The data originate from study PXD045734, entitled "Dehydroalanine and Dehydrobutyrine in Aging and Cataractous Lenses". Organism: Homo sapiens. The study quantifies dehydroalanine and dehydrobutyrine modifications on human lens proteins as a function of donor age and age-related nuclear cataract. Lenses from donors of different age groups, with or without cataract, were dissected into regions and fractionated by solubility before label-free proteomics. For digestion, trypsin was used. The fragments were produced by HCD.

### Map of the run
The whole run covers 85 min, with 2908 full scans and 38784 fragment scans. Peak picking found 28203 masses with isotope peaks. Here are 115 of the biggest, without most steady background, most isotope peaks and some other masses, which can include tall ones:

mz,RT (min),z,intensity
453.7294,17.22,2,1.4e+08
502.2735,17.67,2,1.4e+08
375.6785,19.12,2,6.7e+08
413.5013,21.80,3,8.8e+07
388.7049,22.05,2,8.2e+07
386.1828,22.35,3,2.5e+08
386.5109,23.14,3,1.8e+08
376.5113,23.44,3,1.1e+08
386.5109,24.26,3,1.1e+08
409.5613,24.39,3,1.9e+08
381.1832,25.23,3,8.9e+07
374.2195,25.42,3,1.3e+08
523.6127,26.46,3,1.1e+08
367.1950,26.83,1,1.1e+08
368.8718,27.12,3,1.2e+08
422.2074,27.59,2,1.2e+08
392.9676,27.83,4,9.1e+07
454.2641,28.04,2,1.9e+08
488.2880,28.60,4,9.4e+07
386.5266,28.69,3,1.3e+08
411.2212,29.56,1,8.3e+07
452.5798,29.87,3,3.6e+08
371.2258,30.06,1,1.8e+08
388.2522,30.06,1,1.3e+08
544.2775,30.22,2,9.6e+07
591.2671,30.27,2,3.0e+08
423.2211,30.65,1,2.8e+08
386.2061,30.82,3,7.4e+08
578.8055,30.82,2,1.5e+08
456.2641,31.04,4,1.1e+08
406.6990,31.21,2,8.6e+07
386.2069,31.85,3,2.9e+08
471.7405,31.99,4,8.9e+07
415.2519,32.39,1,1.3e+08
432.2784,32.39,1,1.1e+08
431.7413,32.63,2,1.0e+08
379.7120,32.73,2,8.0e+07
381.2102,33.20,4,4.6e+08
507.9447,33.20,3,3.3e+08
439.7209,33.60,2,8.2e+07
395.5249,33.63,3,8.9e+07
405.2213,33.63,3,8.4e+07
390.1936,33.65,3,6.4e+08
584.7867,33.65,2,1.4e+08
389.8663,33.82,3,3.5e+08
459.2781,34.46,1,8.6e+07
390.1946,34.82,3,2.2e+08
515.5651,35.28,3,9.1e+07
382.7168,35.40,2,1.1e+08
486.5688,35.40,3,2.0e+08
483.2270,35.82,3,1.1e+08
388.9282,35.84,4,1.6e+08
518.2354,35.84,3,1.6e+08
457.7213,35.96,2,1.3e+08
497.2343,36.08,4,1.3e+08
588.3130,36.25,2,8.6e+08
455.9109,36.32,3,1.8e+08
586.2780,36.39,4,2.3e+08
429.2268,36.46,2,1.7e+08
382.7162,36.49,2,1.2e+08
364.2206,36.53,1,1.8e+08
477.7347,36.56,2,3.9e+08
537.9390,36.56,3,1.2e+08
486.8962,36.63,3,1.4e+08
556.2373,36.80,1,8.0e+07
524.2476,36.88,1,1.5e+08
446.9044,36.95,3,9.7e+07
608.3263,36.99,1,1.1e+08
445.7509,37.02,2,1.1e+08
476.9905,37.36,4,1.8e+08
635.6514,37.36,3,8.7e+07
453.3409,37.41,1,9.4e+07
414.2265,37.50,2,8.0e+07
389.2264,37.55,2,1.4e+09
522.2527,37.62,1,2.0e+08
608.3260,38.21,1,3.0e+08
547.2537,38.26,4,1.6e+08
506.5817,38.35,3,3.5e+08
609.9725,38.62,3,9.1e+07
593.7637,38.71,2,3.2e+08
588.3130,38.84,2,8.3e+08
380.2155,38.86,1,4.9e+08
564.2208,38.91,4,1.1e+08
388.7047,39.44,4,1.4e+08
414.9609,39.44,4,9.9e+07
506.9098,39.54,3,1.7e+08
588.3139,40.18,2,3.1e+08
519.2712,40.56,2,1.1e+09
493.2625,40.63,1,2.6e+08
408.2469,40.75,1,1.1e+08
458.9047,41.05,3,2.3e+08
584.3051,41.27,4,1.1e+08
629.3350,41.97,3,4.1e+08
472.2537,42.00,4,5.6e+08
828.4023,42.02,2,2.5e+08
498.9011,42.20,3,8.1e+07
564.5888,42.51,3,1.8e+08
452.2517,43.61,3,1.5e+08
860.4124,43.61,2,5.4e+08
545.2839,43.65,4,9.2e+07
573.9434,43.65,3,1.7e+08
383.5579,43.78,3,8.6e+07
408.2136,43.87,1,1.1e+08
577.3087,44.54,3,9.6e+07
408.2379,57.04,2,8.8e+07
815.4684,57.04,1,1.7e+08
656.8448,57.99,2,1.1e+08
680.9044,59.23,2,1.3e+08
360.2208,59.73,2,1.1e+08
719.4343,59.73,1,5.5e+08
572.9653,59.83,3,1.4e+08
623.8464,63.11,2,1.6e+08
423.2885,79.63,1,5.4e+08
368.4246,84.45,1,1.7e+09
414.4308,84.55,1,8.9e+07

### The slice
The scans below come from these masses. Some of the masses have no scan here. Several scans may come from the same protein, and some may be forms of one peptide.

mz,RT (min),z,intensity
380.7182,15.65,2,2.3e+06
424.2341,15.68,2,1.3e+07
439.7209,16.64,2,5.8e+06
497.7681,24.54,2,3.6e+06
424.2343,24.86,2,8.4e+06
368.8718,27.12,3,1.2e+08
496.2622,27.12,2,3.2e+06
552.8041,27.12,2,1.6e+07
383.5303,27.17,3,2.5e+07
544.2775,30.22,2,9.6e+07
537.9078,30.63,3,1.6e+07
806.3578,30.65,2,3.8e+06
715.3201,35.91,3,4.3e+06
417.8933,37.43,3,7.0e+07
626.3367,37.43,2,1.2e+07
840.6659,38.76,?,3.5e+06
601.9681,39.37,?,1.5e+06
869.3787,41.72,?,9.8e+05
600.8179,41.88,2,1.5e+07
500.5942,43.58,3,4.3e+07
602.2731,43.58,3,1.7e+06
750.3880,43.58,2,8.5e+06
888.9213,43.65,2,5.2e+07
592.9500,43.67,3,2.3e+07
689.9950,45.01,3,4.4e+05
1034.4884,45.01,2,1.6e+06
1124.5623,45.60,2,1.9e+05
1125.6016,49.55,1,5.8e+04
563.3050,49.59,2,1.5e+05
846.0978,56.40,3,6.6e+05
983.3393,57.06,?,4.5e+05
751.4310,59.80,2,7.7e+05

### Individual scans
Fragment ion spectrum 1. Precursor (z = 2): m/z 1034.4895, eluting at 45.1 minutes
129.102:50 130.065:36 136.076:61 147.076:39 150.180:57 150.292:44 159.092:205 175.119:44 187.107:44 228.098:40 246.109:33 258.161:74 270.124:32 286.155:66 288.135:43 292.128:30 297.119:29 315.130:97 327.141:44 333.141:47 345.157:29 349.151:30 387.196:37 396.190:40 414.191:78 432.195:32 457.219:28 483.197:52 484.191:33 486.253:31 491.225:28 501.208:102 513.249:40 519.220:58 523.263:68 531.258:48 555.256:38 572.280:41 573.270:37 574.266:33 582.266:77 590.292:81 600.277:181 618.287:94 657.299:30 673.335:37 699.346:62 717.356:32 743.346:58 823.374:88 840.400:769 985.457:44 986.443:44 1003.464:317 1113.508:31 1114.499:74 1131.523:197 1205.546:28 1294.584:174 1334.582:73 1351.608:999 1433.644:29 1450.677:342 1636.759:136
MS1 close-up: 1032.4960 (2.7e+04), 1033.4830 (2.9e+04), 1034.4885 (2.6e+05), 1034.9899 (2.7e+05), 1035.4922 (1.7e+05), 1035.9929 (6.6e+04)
ID: VSSGTWVGYQYPGYRGYQ
P(correct): 99%
From: Beta-crystallin B1 (CRYBB1, P53674)
Fragment annotation:
136.08 → immonium Y
147.08 → y1
159.09 → immonium W
187.11 → b2
228.10 → internal-SGT-H2O
246.11 → internal-SGT
258.16 → internal-WV-CO
270.12 → internal-TW-H2O
286.16 → internal-WV
288.14 → internal-TW
292.13 → y2-H2O
333.14 → internal-SSGT
345.16 → internal-GTW
349.15 → y3-H2O
523.26 → y4
590.29 → a6
600.28 → b6-H2O
618.29 → b6
699.35 → b7-H2O
717.36 → b7
743.35 → y6
823.37 → y7-NH3
840.40 → y7
986.44 → y8-NH3
1003.46 → y8
1114.50 → y9-NH3
1131.52 → y9
1294.58 → y10
1334.58 → y11-NH3
1351.61 → y11
1433.64 → y12-NH3
1450.68 → y12
1636.76 → y13

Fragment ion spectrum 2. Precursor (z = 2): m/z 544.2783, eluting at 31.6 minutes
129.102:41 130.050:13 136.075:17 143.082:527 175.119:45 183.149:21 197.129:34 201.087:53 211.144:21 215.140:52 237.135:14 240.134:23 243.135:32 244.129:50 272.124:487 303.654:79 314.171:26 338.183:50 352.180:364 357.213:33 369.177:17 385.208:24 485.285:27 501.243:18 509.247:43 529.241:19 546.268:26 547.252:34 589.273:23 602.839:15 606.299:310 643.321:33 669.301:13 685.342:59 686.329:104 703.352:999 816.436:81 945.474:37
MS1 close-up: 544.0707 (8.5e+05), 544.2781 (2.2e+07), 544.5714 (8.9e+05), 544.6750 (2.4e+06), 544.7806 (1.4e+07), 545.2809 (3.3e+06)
ID: AAELPPGNYR
P(correct): 99%
From: Beta-crystallin B1 (CRYBB1, P53674)
Fragment annotation:
136.08 → immonium Y
143.08 → b2
175.12 → y1
183.15 → internal-LP-CO
201.09 → internal-AE
211.14 → internal-LP
215.14 → internal-EL-CO
243.14 → internal-EL
244.13 → a3
272.12 → b3
303.65 → y5++
314.17 → internal-AEL
338.18 → y2
352.18 → y6++
357.21 → a4
385.21 → b4
509.25 → y4
529.24 → internal-PPGNY
589.27 → y5-NH3
606.30 → y5
686.33 → y6-NH3
703.35 → y6
816.44 → y7
945.47 → y8

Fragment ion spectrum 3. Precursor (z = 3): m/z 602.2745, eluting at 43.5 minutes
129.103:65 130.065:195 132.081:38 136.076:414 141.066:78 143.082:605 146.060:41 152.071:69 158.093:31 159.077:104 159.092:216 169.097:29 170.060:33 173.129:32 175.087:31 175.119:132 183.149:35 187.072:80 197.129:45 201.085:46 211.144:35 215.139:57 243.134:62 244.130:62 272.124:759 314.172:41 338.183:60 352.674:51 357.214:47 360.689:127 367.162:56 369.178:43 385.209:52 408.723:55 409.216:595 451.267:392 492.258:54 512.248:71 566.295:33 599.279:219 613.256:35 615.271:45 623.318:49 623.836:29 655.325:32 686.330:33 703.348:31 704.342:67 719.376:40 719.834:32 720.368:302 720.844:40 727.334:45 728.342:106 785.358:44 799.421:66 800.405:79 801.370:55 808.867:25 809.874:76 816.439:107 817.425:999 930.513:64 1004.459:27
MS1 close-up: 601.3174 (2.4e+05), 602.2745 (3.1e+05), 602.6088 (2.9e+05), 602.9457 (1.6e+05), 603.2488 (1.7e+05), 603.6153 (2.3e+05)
ID: GEYP[Oxidation]RWNTWSSSYR
P(correct): 35%
Alternative assignments: GEYPRW[Oxidation]NTWSSSYR (prob. 30%); GEYPRWNTW[Oxidation]SSSYR (prob. 10%); something else (prob. 25%)
Too few site-determining ions to place the modification firmly.
From: Beta-crystallin B1 (CRYBB1, P53674), if the peptide is right
Fragment annotation (best match):
136.08 → immonium Y
158.09 → y1-NH3
159.08 → a2
159.09 → immonium W
175.12 → y1
187.07 → b2
338.18 → y2
512.25 → y4
599.28 → y5
719.83 → y11-NH3++
728.34 → y11++
785.36 → y6
809.87 → y12++

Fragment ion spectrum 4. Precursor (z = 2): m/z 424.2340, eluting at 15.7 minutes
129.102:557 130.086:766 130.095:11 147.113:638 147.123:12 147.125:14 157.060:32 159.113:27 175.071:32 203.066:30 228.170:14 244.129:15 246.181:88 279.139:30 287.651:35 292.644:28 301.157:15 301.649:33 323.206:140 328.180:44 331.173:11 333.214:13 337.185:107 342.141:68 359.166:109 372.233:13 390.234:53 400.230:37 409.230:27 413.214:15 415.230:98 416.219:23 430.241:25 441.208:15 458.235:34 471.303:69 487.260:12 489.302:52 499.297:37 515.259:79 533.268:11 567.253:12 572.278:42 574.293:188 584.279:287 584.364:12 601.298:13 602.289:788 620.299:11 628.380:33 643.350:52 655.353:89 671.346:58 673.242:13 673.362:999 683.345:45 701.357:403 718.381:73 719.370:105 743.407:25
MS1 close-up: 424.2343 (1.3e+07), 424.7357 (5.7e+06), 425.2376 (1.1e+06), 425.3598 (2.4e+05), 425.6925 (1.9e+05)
ID: SDRVGSVK
P(correct): 99%
From: Beta-crystallin B1 (CRYBB1, P53674)
Fragment annotation:
129.10 → y1-H2O
130.09 → y1-NH3
147.11 → y1
175.07 → a2
203.07 → b2
228.17 → y2-H2O
244.13 → internal-VGS
246.18 → y2
292.64 → b6-H2O++
301.65 → b6++
323.21 → y6++
331.17 → a3
333.21 → y3
342.14 → b3-NH3
359.17 → b3
390.23 → y4
400.23 → internal-RVGS
415.23 → precursor-H2O++
430.24 → a4
441.21 → b4-NH3
458.24 → b4
487.26 → a5
489.30 → y5
515.26 → b5
574.29 → a6
584.28 → b6-H2O
602.29 → b6
628.38 → y6-NH3
673.36 → a7
683.35 → b7-H2O
701.36 → b7
743.41 → y7-NH3

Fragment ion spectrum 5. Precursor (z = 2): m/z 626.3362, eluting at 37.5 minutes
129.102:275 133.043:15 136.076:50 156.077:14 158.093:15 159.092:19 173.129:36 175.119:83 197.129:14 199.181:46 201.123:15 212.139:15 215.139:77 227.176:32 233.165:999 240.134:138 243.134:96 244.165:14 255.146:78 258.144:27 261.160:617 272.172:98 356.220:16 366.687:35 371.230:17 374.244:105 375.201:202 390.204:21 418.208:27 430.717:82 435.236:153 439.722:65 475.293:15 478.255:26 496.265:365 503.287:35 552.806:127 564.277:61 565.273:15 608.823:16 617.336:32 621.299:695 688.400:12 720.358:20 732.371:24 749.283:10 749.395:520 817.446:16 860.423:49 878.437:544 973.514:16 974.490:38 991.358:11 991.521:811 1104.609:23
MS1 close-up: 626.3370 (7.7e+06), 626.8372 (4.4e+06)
ID: FILEKGEYPR
P(correct): 99%
From: Beta-crystallin B1 (CRYBB1, P53674)
Fragment annotation:
136.08 → immonium Y
158.09 → y1-NH3
175.12 → y1
199.18 → internal-IL-CO
215.14 → internal-LE-CO
227.18 → internal-IL
233.17 → a2
240.13 → internal-EK-H2O
243.13 → internal-LE
255.15 → y2-NH3
258.14 → internal-EK
261.16 → b2
272.17 → y2
356.22 → internal-ILE
366.69 → y6-NH3++
371.23 → internal-LEK
374.24 → b3
375.20 → y6++
418.21 → y3-NH3
430.72 → y7-H2O++
435.24 → y3
439.72 → y7++
475.29 → a4
496.27 → y8++
503.29 → b4
552.81 → y9++
564.28 → y4
617.34 → precursor-H2O++
621.30 → y5
688.40 → b6
732.37 → y6-NH3
749.40 → y6
817.45 → b7
860.42 → y7-H2O
878.44 → y7
973.51 → y8-H2O
974.49 → y8-NH3
991.52 → y8
1104.61 → y9

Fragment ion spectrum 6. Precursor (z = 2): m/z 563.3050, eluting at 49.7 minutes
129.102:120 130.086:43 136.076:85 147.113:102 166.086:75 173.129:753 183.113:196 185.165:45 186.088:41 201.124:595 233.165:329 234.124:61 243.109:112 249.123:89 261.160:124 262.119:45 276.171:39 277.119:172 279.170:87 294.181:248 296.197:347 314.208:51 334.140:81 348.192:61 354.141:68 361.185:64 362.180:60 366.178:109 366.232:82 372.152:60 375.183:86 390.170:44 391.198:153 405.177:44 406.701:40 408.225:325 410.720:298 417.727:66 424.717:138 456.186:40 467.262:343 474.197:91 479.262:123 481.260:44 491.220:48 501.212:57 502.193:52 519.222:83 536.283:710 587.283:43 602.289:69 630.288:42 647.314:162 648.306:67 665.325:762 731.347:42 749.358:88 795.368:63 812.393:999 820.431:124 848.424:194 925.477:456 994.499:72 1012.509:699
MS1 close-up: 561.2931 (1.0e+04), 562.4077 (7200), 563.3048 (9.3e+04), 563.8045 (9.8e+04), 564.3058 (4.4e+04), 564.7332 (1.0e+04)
ID: ISLFEGANFK
P(correct): 99%
From: Beta-crystallin B1 (CRYBB1, P53674)
Fragment annotation:
129.10 → y1-H2O
130.09 → y1-NH3
147.11 → y1
173.13 → a2
183.11 → b2-H2O
186.09 → internal-AN
201.12 → b2
233.17 → internal-LF-CO
234.12 → internal-NF-CO
243.11 → internal-GAN
249.12 → internal-FE-CO
261.16 → internal-LF
262.12 → internal-NF
276.17 → y2-H2O
277.12 → internal-FE
294.18 → y2
296.20 → b3-H2O
314.21 → b3
334.14 → internal-FEG
348.19 → internal-SLF
372.15 → internal-EGAN
391.20 → y3-NH3
405.18 → internal-FEGA
406.70 → y7++
408.23 → y3
479.26 → y4
536.28 → y5
647.31 → y6-H2O
665.33 → y6
795.37 → y7-NH3
812.39 → y7
925.48 → y8
994.50 → y9-H2O
1012.51 → y9

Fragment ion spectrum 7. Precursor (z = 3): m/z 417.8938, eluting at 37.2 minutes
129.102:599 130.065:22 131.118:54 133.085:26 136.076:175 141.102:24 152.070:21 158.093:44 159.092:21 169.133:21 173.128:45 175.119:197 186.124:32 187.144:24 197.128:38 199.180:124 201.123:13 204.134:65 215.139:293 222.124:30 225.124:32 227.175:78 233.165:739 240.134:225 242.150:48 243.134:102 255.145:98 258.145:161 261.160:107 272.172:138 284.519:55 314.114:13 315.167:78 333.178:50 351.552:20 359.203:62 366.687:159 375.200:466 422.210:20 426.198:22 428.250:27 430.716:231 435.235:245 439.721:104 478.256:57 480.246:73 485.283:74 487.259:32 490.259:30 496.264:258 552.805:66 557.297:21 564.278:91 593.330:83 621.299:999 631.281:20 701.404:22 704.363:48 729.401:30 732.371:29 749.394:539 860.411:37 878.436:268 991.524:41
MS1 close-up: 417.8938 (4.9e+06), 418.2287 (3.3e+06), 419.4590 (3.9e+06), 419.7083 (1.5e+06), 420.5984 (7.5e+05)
The same neutral mass as scan 5, in a different charge state and at about the same time. Shared peaks include scan 5's y5, y6, y6++, y7, y7++, y8, y8++ and y9++.
ID: FILEKGEYPR
P(correct): 99%
From: Beta-crystallin B1 (CRYBB1, P53674)
Fragment annotation:
136.08 → immonium Y
158.09 → y1-NH3
175.12 → y1
186.12 → internal-KG
199.18 → internal-IL-CO
215.14 → internal-LE-CO
225.12 → internal-LE-H2O
227.18 → internal-IL
233.17 → a2
240.13 → internal-EK-H2O
243.13 → internal-LE
255.15 → y2-NH3
258.15 → internal-EK
261.16 → b2
272.17 → y2
315.17 → internal-EKG
366.69 → y6-NH3++
375.20 → y6++
428.25 → internal-LEKG
430.72 → y7-H2O++
435.24 → y3
439.72 → y7++
487.26 → y8-H2O++
496.26 → y8++
552.81 → y9++
564.28 → y4
621.30 → y5
732.37 → y6-NH3
749.39 → y6
878.44 → y7
991.52 → y8

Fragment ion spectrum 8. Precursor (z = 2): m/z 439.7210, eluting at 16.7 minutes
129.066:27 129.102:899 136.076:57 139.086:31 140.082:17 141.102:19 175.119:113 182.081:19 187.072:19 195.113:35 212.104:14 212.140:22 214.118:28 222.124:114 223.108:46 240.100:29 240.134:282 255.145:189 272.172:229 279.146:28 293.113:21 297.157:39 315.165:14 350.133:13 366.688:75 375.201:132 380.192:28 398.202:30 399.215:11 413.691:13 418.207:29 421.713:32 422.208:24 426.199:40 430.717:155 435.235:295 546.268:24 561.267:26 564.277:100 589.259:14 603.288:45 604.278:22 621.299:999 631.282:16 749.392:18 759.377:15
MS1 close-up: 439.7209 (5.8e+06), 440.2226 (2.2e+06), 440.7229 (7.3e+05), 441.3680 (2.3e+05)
Compared with scan 5, this peptide measures about 373.23 Da lighter. The peaks in common include that scan's y1, y2, y3, y4, y5, y6 and y6++. Shifted by that mass: that scan's b6 to 315.17 (b3 here).
ID: EKGEYPR
P(correct): 99%
From: Beta-crystallin B1 (CRYBB1, P53674) (or a close relative)
Fragment annotation:
136.08 → immonium Y
175.12 → y1
187.07 → internal-GE
240.13 → b2-H2O
255.15 → y2-NH3
272.17 → y2
293.11 → internal-EY
297.16 → b3-H2O
315.17 → b3
350.13 → internal-GEY
366.69 → y6-NH3++
375.20 → y6++
418.21 → y3-NH3
426.20 → b4-H2O
430.72 → precursor-H2O++
435.24 → y3
546.27 → y4-H2O
564.28 → y4
589.26 → b5-H2O
603.29 → y5-H2O
604.28 → y5-NH3
621.30 → y5
749.39 → y6

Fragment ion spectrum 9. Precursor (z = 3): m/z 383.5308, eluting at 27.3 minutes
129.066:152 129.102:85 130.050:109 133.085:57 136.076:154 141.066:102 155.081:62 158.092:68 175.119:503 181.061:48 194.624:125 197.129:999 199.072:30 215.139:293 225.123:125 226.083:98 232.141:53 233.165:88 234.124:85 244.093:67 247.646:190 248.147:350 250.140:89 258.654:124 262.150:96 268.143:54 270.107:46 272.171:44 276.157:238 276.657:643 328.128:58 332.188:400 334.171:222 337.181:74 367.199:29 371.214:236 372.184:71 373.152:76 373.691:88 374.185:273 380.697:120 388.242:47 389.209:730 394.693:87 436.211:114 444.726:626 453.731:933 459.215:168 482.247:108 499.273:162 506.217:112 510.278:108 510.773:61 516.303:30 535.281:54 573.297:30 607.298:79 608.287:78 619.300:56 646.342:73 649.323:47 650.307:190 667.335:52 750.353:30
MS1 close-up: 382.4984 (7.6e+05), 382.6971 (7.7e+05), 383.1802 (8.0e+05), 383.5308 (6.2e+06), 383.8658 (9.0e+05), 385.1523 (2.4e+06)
ID: ELENFQGRR
P(correct): 99%
From: Beta-crystallin B1 (CRYBB1, P53674)
Fragment annotation:
158.09 → y1-NH3
175.12 → y1
194.62 → y3++
215.14 → a2
225.12 → b2-H2O
226.08 → internal-EN-H2O
244.09 → internal-EN
250.14 → y4-NH3++
258.65 → y4++
332.19 → y5++
371.21 → y3-NH3
380.70 → y6-NH3++
388.24 → y3
389.21 → y6++
444.73 → y7-H2O++
453.73 → y7++
499.27 → y4-NH3
510.28 → y8++
516.30 → y4
646.34 → y5-NH3

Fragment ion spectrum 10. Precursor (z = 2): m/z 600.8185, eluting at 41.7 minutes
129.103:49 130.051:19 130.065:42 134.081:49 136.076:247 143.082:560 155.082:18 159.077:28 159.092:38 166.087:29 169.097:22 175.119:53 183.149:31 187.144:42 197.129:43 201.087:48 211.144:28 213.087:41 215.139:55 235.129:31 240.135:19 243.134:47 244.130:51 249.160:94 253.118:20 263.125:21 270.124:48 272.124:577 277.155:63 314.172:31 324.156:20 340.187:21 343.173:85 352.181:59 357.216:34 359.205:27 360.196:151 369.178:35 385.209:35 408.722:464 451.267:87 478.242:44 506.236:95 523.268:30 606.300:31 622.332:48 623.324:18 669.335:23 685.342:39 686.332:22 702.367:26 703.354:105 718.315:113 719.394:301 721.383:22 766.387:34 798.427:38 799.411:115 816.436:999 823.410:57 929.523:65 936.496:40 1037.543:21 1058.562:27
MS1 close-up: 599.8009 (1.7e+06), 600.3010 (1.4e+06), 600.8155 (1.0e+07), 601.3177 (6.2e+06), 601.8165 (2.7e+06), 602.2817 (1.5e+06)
Against scan 2, this peptide measures about 113.08 Da heavier. Recurring here: scan 2's b2, b3 and b4. Shifted by that mass, divided by the ion's charge: scan 2's y2 to 451.27 (y3 here), y4 to 622.33 (y5 here), y5++ to 360.20 (y6++ here), y6 to 816.44 (y7 here), y6++ to 408.72 (y7++ here).
ID: AAELPPGNYRL
P(correct): 99%
From: Beta-crystallin B1 (CRYBB1, P53674)
Fragment annotation:
136.08 → immonium Y
143.08 → b2
155.08 → internal-PG
183.15 → internal-LP-CO
201.09 → internal-AE
211.14 → internal-LP
215.14 → internal-EL-CO
243.13 → internal-EL
244.13 → a3
272.12 → b3
314.17 → internal-AEL
340.19 → internal-ELP
357.22 → a4
360.20 → y6++
385.21 → b4
408.72 → y7++
451.27 → y3
622.33 → y5
685.34 → internal-PPGNYR
799.41 → y7-NH3
816.44 → y7
929.52 → y8
1058.56 → y9

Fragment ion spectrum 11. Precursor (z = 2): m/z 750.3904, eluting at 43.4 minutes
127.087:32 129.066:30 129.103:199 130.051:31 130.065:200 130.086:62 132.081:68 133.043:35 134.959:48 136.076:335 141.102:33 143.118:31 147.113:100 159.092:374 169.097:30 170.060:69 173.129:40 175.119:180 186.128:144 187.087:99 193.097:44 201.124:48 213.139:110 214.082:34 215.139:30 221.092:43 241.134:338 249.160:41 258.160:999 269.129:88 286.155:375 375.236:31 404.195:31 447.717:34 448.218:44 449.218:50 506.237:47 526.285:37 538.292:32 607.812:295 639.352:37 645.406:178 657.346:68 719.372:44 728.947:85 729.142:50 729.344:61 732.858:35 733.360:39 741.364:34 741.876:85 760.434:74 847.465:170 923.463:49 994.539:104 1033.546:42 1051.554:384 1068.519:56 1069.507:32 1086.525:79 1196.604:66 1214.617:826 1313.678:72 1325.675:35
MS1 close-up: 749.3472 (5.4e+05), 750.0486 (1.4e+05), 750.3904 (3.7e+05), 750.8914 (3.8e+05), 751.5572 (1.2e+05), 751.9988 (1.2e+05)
ID: WVYGFSDRVGSVK
P(correct): 99%
From: Beta-crystallin B1 (CRYBB1, P53674)
Fragment annotation:
129.10 → y1-H2O
130.09 → y1-NH3
136.08 → immonium Y
147.11 → y1
159.09 → immonium W
193.10 → internal-YG-CO
221.09 → internal-YG
258.16 → a2
286.16 → b2
449.22 → b3
506.24 → b4
526.29 → y10++
607.81 → y11++
645.41 → y6
657.35 → y12++
741.88 → precursor-NH3++
760.43 → y7
847.47 → y8
994.54 → y9
1033.55 → y10-H2O
1051.55 → y10
1196.60 → y11-H2O
1214.62 → y11
1313.68 → y12

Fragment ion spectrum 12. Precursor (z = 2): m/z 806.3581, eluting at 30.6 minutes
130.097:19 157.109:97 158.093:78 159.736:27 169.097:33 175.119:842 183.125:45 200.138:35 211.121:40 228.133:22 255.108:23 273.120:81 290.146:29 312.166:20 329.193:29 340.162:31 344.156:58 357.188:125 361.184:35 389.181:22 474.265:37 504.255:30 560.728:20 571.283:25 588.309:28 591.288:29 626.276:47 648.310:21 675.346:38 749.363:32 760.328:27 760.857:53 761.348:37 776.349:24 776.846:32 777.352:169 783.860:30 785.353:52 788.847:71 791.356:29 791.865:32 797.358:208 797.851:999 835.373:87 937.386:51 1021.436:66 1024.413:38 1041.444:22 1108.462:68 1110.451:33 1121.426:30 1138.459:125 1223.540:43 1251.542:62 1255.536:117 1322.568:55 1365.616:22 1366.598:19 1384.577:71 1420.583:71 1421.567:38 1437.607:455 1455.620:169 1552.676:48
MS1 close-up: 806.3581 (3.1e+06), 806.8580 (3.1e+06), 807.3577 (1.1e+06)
ID: RAEFSGEC[Carbamidomethyl]SNLADR
P(correct): 99%
From: Beta-crystallin B1 (CRYBB1, P53674)
Fragment annotation:
157.11 → y1-H2O
158.09 → y1-NH3
175.12 → y1
200.14 → internal-NL-CO
211.12 → b2-NH3
228.13 → internal-NL
273.12 → y2-NH3
290.15 → y2
329.19 → a3
340.16 → b3-NH3
344.16 → y3-NH3
357.19 → b3
361.18 → y3
389.18 → b7++
474.27 → y4
504.26 → b4
560.73 → b10-H2O++
571.28 → y5-NH3
588.31 → y5
591.29 → b5
626.28 → b11++
648.31 → b6
675.35 → y6
749.36 → a7
760.33 → b7-NH3
777.35 → b7
797.36 → precursor-H2O++
797.85 → precursor-NH3++
835.37 → y7
937.39 → b8
1021.44 → y9
1024.41 → b9
1108.46 → y10
1121.43 → b10-NH3
1138.46 → b10
1223.54 → a11
1251.54 → b11
1255.54 → y11
1322.57 → b12
1384.58 → y12
1420.58 → b13-NH3
1437.61 → b13
1455.62 → y13

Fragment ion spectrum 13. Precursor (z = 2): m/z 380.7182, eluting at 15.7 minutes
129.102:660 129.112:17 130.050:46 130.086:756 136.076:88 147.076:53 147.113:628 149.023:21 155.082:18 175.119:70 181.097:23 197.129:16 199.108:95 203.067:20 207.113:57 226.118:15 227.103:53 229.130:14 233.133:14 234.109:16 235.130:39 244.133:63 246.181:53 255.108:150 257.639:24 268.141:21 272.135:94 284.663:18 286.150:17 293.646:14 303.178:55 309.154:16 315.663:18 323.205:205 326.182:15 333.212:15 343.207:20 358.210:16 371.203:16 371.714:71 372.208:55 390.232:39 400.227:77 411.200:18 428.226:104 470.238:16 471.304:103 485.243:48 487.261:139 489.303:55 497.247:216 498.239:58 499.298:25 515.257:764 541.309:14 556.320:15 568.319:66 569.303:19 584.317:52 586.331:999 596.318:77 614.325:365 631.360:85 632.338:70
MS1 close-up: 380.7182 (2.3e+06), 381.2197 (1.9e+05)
Compared with scan 4, this peptide measures about 87.03 Da lighter. Recurring here: that scan's y1, y2, y3, y4, y5 and y6++. Shifted by that mass: scan 4's b3 to 272.14 (b2 here), b4 to 371.20 (b3 here), b5 to 428.23 (b4 here), b6 to 515.26 (b5 here), b7 to 614.33 (b6 here).
ID: DRVGSVK
P(correct): 99%
From: Beta-crystallin B1 (CRYBB1, P53674)
Fragment annotation:
129.10 → y1-H2O
129.11 → immonium R
130.09 → y1-NH3
147.11 → y1
246.18 → y2
255.11 → b2-NH3
272.14 → b2
323.21 → y6++
333.21 → y3
343.21 → a3
371.20 → b3
371.71 → precursor-H2O++
372.21 → precursor-NH3++
390.23 → y4
400.23 → a4
411.20 → b4-NH3
428.23 → b4
487.26 → a5
489.30 → y5
497.25 → b5-H2O
515.26 → b5
586.33 → a6
596.32 → b6-H2O
614.33 → b6

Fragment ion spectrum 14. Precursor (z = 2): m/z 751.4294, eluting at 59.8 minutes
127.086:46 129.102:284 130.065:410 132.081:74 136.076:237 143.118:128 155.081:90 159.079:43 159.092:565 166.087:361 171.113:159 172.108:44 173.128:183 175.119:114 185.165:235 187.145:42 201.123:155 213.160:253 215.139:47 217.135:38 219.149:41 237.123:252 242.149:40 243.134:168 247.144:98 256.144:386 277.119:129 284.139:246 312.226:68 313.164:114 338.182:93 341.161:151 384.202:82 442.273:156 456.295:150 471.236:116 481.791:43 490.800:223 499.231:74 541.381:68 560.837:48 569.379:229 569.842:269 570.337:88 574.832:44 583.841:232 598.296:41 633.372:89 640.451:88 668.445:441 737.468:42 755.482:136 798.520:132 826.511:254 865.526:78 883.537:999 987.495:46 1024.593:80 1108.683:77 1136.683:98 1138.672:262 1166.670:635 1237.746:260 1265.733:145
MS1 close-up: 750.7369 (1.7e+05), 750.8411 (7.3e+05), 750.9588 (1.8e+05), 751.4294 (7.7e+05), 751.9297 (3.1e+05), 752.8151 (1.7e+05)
ID: VRSIIVSAGPWVAF
P(correct): 99%
From: Beta-crystallin B1 (CRYBB1, P53674)
Fragment annotation:
127.09 → internal-GP-CO
143.12 → internal-VA-CO
155.08 → internal-GP
159.09 → immonium W
166.09 → y1
171.11 → internal-VA
173.13 → internal-SI-CO
185.17 → internal-IV-CO
201.12 → internal-SI
213.16 → internal-IV
237.12 → y2
256.14 → internal-PW-CO
284.14 → internal-PW
341.16 → internal-GPW
442.27 → b9++
456.30 → b4
481.79 → b10-H2O++
490.80 → b10++
541.38 → a5
569.38 → b5
574.83 → b11-H2O++
583.84 → b11++
633.37 → b12++
640.45 → a6
668.45 → b6
737.47 → b7-H2O
755.48 → b7
798.52 → a8
826.51 → b8
865.53 → b9-H2O
883.54 → b9
1138.67 → a11
1166.67 → b11
1237.75 → a12
1265.73 → b12

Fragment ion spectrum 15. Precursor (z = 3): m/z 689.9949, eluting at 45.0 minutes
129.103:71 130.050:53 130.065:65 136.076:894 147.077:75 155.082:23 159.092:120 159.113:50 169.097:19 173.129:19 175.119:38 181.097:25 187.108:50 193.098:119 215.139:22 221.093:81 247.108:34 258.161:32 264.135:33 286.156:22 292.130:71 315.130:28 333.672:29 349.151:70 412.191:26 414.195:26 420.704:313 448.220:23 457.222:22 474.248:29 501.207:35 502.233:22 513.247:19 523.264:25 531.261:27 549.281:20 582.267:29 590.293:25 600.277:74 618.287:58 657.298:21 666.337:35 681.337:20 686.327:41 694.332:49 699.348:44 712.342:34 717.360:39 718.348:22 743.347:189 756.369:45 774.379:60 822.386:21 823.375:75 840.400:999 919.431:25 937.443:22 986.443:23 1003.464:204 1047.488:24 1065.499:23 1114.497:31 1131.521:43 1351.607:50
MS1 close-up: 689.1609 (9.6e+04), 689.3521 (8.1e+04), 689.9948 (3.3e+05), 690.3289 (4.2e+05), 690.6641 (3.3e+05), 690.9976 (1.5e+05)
The same neutral mass as scan 1, at another charge and at about the same time. Shared peaks include that scan's b7, y1, y4, y6, y7, y8, y9 and y11.
ID: VSSGTWVGYQYPGYRGYQ
P(correct): 99%
From: Beta-crystallin B1 (CRYBB1, P53674)
Fragment annotation:
130.05 → y1-NH3
136.08 → immonium Y
147.08 → y1
155.08 → internal-PG
159.09 → immonium W
159.11 → a2
169.10 → b2-H2O
187.11 → b2
193.10 → internal-GY-CO
221.09 → internal-GY
258.16 → internal-WV-CO
286.16 → internal-WV
292.13 → y2-H2O
349.15 → y3-H2O
412.19 → y7-NH3++
414.20 → b5-H2O
420.70 → y7++
448.22 → internal-VGYQ
474.25 → internal-PGYR
502.23 → y8++
523.26 → y4
590.29 → a6
600.28 → b6-H2O
618.29 → b6
686.33 → y5
694.33 → internal-PGYRGY
699.35 → b7-H2O
717.36 → b7
743.35 → y6
756.37 → b8-H2O
774.38 → b8
823.38 → y7-NH3
840.40 → y7
919.43 → b9-H2O
937.44 → b9
986.44 → y8-NH3
1003.46 → y8
1047.49 → b10-H2O
1065.50 → b10
1114.50 → y9-NH3
1131.52 → y9
1351.61 → y11

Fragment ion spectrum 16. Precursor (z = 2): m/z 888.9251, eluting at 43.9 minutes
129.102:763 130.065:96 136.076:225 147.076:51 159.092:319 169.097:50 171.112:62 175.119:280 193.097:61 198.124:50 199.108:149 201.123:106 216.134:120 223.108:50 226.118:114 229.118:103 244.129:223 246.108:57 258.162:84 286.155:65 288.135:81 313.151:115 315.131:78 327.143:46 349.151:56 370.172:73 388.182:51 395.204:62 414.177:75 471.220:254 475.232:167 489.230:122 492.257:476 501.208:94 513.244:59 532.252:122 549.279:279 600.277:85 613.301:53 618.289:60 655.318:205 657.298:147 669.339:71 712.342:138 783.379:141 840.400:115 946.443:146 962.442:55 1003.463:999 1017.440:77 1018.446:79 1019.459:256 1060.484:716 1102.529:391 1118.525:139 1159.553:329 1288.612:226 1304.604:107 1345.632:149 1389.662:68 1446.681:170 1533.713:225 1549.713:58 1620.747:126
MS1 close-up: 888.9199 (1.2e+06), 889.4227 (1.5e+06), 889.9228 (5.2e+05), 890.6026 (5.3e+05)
ID: [Carbamidomethyl]-VSSGTWVGYQYPGYR
P(correct): 85%
Alternative assignments: something else (prob. 15%)
From: Beta-crystallin B1 (CRYBB1, P53674)
Fragment annotation:
129.10 → a1
136.08 → immonium Y
159.09 → immonium W
175.12 → y1
216.13 → a2
226.12 → b2-H2O
244.13 → b2
246.11 → internal-SGT
258.16 → internal-WV-CO
286.16 → internal-WV
288.14 → internal-TW
313.15 → b3-H2O
349.15 → internal-GYQ
370.17 → b4-H2O
388.18 → b4
395.20 → y3
471.22 → b5-H2O
475.23 → y4-NH3
489.23 → b5
492.26 → y4
655.32 → y5
657.30 → b6-H2O
783.38 → y6
946.44 → y7
1003.46 → y8
1102.53 → y9
1288.61 → y10
1389.66 → y11
1446.68 → y12
1533.71 → y13
1620.75 → y14

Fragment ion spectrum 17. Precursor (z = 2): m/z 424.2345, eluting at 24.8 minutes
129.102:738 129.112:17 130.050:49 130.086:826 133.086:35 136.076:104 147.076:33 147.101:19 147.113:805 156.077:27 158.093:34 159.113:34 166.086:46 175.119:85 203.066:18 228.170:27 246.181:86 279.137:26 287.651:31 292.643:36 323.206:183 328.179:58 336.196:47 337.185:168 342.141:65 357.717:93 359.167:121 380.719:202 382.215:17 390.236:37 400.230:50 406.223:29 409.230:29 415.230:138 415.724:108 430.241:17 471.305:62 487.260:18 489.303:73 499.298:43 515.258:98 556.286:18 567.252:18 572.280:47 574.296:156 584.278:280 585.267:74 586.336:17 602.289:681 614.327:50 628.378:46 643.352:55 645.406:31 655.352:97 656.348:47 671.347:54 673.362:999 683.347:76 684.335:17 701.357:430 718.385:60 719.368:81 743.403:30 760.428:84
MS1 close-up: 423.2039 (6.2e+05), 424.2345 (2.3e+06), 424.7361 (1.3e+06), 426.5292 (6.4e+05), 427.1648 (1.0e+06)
Same precursor as scan 4, but 9 min later. The peaks in common include that scan's b5, b6, b7, y1, y2, y4, y5 and y6++.
ID: SDRVGSVK
P(correct): 99%
From: Beta-crystallin B1 (CRYBB1, P53674)
Fragment annotation:
129.10 → y1-H2O
129.11 → immonium R
130.09 → y1-NH3
147.11 → y1
203.07 → b2
228.17 → y2-H2O
246.18 → y2
292.64 → b6-H2O++
323.21 → y6++
342.14 → b3-NH3
359.17 → b3
380.72 → y7++
390.24 → y4
400.23 → internal-RVGS
415.23 → precursor-H2O++
415.72 → precursor-NH3++
487.26 → a5
489.30 → y5
515.26 → b5
574.30 → a6
584.28 → b6-H2O
585.27 → b6-NH3
602.29 → b6
628.38 → y6-NH3
645.41 → y6
673.36 → a7
683.35 → b7-H2O
684.34 → b7-NH3
701.36 → b7
743.40 → y7-NH3
760.43 → y7

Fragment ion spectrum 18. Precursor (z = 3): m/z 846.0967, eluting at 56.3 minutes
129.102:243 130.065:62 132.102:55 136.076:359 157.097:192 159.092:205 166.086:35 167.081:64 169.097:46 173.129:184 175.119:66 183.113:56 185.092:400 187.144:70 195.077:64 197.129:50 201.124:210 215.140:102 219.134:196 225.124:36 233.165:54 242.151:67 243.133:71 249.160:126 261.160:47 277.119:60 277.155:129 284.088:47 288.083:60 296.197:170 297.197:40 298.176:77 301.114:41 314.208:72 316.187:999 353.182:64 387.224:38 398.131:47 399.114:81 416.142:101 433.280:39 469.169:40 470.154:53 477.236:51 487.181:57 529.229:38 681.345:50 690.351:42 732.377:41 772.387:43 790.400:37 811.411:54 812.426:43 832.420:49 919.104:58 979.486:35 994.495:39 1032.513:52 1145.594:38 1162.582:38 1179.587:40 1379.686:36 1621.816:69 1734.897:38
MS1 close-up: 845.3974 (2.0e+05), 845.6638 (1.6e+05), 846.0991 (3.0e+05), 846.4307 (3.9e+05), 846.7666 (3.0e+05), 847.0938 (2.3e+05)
ID: ISLFEGANFKGNTIEIQGDDAPSL
P(correct): 90%
From: Beta-crystallin B1 (CRYBB1, P53674)
Fragment annotation:
132.10 → y1
173.13 → a2
183.11 → b2-H2O
201.12 → b2
219.13 → y2
288.08 → internal-GDD
296.20 → b3-H2O
298.18 → y3-H2O
301.11 → internal-QGD
314.21 → b3
316.19 → y3
387.22 → y4
416.14 → internal-QGDD
477.24 → internal-SLFE
681.35 → b13-H2O++
690.35 → b13++
811.41 → b15++
832.42 → b8
979.49 → b9
1379.69 → b13
1621.82 → b15
1734.90 → b16

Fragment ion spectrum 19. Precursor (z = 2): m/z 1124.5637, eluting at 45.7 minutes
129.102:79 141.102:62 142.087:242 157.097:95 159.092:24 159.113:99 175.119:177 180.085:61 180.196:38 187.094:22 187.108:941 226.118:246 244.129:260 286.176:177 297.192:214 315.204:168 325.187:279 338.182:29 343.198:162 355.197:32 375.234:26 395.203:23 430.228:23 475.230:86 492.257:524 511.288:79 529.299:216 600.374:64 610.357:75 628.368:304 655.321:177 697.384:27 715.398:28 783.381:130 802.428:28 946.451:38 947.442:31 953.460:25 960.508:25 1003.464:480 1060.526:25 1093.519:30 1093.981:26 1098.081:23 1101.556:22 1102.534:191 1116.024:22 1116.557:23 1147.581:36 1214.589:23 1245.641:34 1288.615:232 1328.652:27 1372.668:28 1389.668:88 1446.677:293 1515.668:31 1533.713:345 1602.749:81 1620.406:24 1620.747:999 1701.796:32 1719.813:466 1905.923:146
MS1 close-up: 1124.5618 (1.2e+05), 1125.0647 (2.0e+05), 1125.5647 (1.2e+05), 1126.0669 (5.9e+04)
Against scan 16, the neutral mass is about 471.28 Da heavier. Recurring here: that scan's y7, y8, y9, y10, y11, y12, y13 and y14. Moved by the same mass: scan 16's b2 to 715.40 (b7 here), b5 to 960.51 (b10 here).
ID: VGSVK[Carboxymethyl]VSSGTWVGYQYPGYR
P(correct): 75%
Alternative assignments: something else (prob. 25%)
From: Beta-crystallin B1 (CRYBB1, P53674), if the peptide is right
Fragment annotation:
129.10 → a2
157.10 → b2
159.09 → immonium W
159.11 → internal-SV-CO
175.12 → y1
187.11 → internal-SV
226.12 → b3-H2O
244.13 → b3
286.18 → internal-VK[Carboxymethyl]
315.20 → a4
325.19 → b4-H2O
338.18 → y2
343.20 → b4
395.20 → y3
430.23 → internal-GSVK[Carboxymethyl]
475.23 → y4-NH3
492.26 → y4
511.29 → b5-H2O
529.30 → b5
600.37 → a6
610.36 → b6-H2O
628.37 → b6
655.32 → y5
697.38 → b7-H2O
715.40 → b7
783.38 → y6
802.43 → b8
946.45 → y7
953.46 → y16++
960.51 → b10
1003.46 → y8
1102.53 → y9
1245.64 → b12
1288.62 → y10
1389.67 → y11
1446.68 → y12
1533.71 → y13
1602.75 → y14-H2O
1620.75 → y14
1701.80 → y15-H2O
1719.81 → y15
1905.92 → y16

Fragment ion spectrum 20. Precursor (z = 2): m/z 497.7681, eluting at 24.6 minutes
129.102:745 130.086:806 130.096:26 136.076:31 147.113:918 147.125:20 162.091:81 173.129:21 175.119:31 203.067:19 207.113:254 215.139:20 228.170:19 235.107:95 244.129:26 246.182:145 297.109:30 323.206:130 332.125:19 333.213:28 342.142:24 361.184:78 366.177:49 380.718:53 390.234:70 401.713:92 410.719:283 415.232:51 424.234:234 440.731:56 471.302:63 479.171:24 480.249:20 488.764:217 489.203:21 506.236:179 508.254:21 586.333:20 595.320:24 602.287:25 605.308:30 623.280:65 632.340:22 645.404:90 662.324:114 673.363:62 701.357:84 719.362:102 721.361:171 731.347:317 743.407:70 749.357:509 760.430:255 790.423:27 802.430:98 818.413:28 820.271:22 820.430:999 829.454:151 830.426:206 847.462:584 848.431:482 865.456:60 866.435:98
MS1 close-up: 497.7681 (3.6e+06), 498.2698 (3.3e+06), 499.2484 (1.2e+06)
Compared with scan 17, the neutral mass is about 147.07 Da heavier. Shared peaks include that scan's y1, y2, y4, y6, y6++, y7 and y7++. Moved by the same mass: that scan's b3 to 506.24 (b4 here), b5 to 662.32 (b6 here), b6 to 749.36 (b7 here), b7 to 848.43 (b8 here).
ID: FSDRVGSVK
P(correct): 99%
From: Beta-crystallin B1 (CRYBB1, P53674)
Fragment annotation:
129.10 → y1-H2O
130.09 → y1-NH3
147.11 → y1
203.07 → internal-SD
207.11 → a2
228.17 → y2-H2O
235.11 → b2
244.13 → internal-VGS
246.18 → y2
323.21 → y6++
332.13 → b3-H2O
333.21 → y3
366.18 → b7-H2O++
380.72 → y7++
390.23 → y4
415.23 → y8-H2O++
424.23 → y8++
488.76 → precursor-H2O++
506.24 → b4
605.31 → b5
645.40 → y6
662.32 → b6
721.36 → a7
731.35 → b7-H2O
743.41 → y7-NH3
749.36 → b7
760.43 → y7
820.43 → a8
829.45 → y8-H2O
847.46 → y8
848.43 → b8

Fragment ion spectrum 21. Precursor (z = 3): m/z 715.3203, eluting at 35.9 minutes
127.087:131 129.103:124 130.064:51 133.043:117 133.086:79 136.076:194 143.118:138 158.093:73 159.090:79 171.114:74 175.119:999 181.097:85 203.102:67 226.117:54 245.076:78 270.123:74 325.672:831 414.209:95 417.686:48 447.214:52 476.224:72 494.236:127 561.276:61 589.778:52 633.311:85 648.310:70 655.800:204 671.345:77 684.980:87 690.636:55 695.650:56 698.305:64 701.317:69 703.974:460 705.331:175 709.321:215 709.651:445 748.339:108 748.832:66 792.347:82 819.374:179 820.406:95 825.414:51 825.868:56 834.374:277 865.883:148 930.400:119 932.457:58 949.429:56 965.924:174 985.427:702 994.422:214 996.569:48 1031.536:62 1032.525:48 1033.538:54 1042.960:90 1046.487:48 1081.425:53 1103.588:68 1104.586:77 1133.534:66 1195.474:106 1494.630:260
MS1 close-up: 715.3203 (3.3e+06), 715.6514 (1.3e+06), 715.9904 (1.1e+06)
ID: [Carbamidomethyl]-RAEFSGEC[Carbamidomethyl]SNLADRGFDR
P(correct): 80%
Alternative assignments: something else (prob. 20%)
From: Beta-crystallin B1 (CRYBB1, P53674), if the peptide is right
Fragment annotation:
133.04 → immonium C(cam)
158.09 → y1-NH3
175.12 → y1
325.67 → y5++
414.21 → b3
417.69 → b7++
476.22 → y4-H2O
494.24 → y4
561.28 → b4
633.31 → y5-NH3
648.31 → b5
655.80 → y11++
705.33 → b6
709.32 → precursor-H2O+++
709.65 → precursor-NH3+++
748.34 → y6-NH3
748.83 → y13++
792.35 → y14++
819.37 → y7-NH3
825.87 → b14++
834.37 → b7
865.88 → y15++
930.40 → y16++
932.46 → y8-NH3
965.92 → y17++
985.43 → b17++
1133.53 → y10-NH3
1195.47 → b10
1494.63 → b13

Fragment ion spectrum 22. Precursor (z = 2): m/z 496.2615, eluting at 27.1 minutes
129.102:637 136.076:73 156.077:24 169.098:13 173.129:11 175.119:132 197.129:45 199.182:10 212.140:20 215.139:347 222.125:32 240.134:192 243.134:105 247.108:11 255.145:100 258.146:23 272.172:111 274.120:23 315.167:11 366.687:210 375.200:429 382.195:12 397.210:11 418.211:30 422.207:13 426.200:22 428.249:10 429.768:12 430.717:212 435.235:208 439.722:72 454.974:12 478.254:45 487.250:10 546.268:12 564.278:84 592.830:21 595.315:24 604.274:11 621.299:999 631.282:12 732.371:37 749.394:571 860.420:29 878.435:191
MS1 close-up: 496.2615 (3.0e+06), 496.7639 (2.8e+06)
Compared with scan 8, this peptide measures about 113.08 Da heavier. Recurring here: scan 8's y1, y2, y3, y4, y5, y6 and y6++. Shifted by that mass: that scan's b3 to 428.25 (b4 here).
ID: LEKGEYPR
P(correct): 99%
From: Beta-crystallin B1 (CRYBB1, P53674)
Fragment annotation:
136.08 → immonium Y
175.12 → y1
215.14 → a2
240.13 → internal-EK-H2O
243.13 → b2
255.15 → y2-NH3
258.15 → internal-EK
272.17 → y2
315.17 → internal-EKG
366.69 → y6-NH3++
375.20 → y6++
418.21 → y3-NH3
428.25 → b4
430.72 → y7-H2O++
435.24 → y3
439.72 → y7++
546.27 → y4-H2O
564.28 → y4
604.27 → y5-NH3
621.30 → y5
732.37 → y6-NH3
749.39 → y6
860.42 → y7-H2O
878.44 → y7

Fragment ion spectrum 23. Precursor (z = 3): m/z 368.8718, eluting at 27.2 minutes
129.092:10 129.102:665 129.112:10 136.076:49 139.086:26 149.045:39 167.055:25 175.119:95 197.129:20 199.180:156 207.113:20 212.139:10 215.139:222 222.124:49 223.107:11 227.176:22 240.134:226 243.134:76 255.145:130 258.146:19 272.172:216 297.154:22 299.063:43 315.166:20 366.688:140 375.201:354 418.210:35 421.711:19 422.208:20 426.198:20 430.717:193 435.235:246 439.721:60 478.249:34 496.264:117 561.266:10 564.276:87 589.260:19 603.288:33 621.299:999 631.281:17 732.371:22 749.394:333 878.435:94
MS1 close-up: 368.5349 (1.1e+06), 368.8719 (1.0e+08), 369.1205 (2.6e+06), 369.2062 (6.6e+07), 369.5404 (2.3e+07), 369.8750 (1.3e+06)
Against scan 22, this peptide measures about 113.09 Da heavier. The two peak together, so the shorter may have broken off the longer in the ion source. Recurring here: scan 22's y2, y3, y4, y5, y6, y6++, y7 and y7++.
ID: ILEKGEYPR
P(correct): 99%
From: Beta-crystallin B1 (CRYBB1, P53674)
Fragment annotation:
129.11 → immonium R
136.08 → immonium Y
175.12 → y1
199.18 → a2
215.14 → internal-LE-CO
227.18 → b2
240.13 → internal-EK-H2O
243.13 → internal-LE
255.15 → y2-NH3
258.15 → internal-EK
272.17 → y2
297.15 → internal-EKG-H2O
315.17 → internal-EKG
366.69 → y6-NH3++
375.20 → y6++
418.21 → y3-NH3
430.72 → y7-H2O++
435.24 → y3
439.72 → y7++
496.26 → y8++
564.28 → y4
603.29 → y5-H2O
621.30 → y5
732.37 → y6-NH3
749.39 → y6
878.44 → y7

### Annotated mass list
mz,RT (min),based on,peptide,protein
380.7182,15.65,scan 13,DRVGSVK,CRYBB1
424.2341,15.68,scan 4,SDRVGSVK,CRYBB1
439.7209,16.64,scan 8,EKGEYPR,CRYBB1 (or a close relative)
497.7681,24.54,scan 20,FSDRVGSVK,CRYBB1
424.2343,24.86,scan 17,SDRVGSVK,CRYBB1
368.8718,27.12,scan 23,ILEKGEYPR,CRYBB1
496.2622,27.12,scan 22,LEKGEYPR,CRYBB1
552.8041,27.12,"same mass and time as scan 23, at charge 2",ILEKGEYPR,CRYBB1
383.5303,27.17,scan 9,ELENFQGRR,CRYBB1
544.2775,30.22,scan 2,AAELPPGNYR,CRYBB1
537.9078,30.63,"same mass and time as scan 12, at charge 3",RAEFSGEC[Carbamidomethyl]SNLADR,CRYBB1
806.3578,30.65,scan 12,RAEFSGEC[Carbamidomethyl]SNLADR,CRYBB1
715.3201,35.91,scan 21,[Carbamidomethyl]-RAEFSGEC[Carbamidomethyl]SNLADRGFDR (uncertain),"CRYBB1, if the peptide is right"
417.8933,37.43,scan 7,FILEKGEYPR,CRYBB1
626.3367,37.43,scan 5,FILEKGEYPR,CRYBB1
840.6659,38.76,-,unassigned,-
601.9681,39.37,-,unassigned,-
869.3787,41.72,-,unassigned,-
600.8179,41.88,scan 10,AAELPPGNYRL,CRYBB1
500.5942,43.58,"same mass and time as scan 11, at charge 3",WVYGFSDRVGSVK,CRYBB1
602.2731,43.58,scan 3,GEYP[Oxidation]RWNTWSSSYR (only a guess),"CRYBB1, if the peptide is right"
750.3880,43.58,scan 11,WVYGFSDRVGSVK,CRYBB1
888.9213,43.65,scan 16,[Carbamidomethyl]-VSSGTWVGYQYPGYR,CRYBB1
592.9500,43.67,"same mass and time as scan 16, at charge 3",[Carbamidomethyl]-VSSGTWVGYQYPGYR,CRYBB1
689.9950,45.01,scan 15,VSSGTWVGYQYPGYRGYQ,CRYBB1
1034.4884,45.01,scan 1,VSSGTWVGYQYPGYRGYQ,CRYBB1
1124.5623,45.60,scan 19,VGSVK[Carboxymethyl]VSSGTWVGYQYPGYR (uncertain),"CRYBB1, if the peptide is right"
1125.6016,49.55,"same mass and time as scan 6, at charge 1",ISLFEGANFK,CRYBB1
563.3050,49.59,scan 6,ISLFEGANFK,CRYBB1
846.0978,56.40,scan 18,ISLFEGANFKGNTIEIQGDDAPSL,CRYBB1
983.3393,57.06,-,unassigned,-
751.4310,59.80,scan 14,VRSIIVSAGPWVAF,CRYBB1

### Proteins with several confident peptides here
- Scans 1, 2, 4, 5, 6, 7, 8, 9, 10, 11, 12, 13, 14, 15, 16, 17, 18, 20, 22 and 23: 17 peptides of Beta-crystallin B1 (CRYBB1, P53674). These scans cover residues 51-61, 65-86, 91-104, 114-123 and 151-205 of its 252 residues. 1 of the peptides could also come from a close relative. Scans 3, 19 and 21 may belong here too.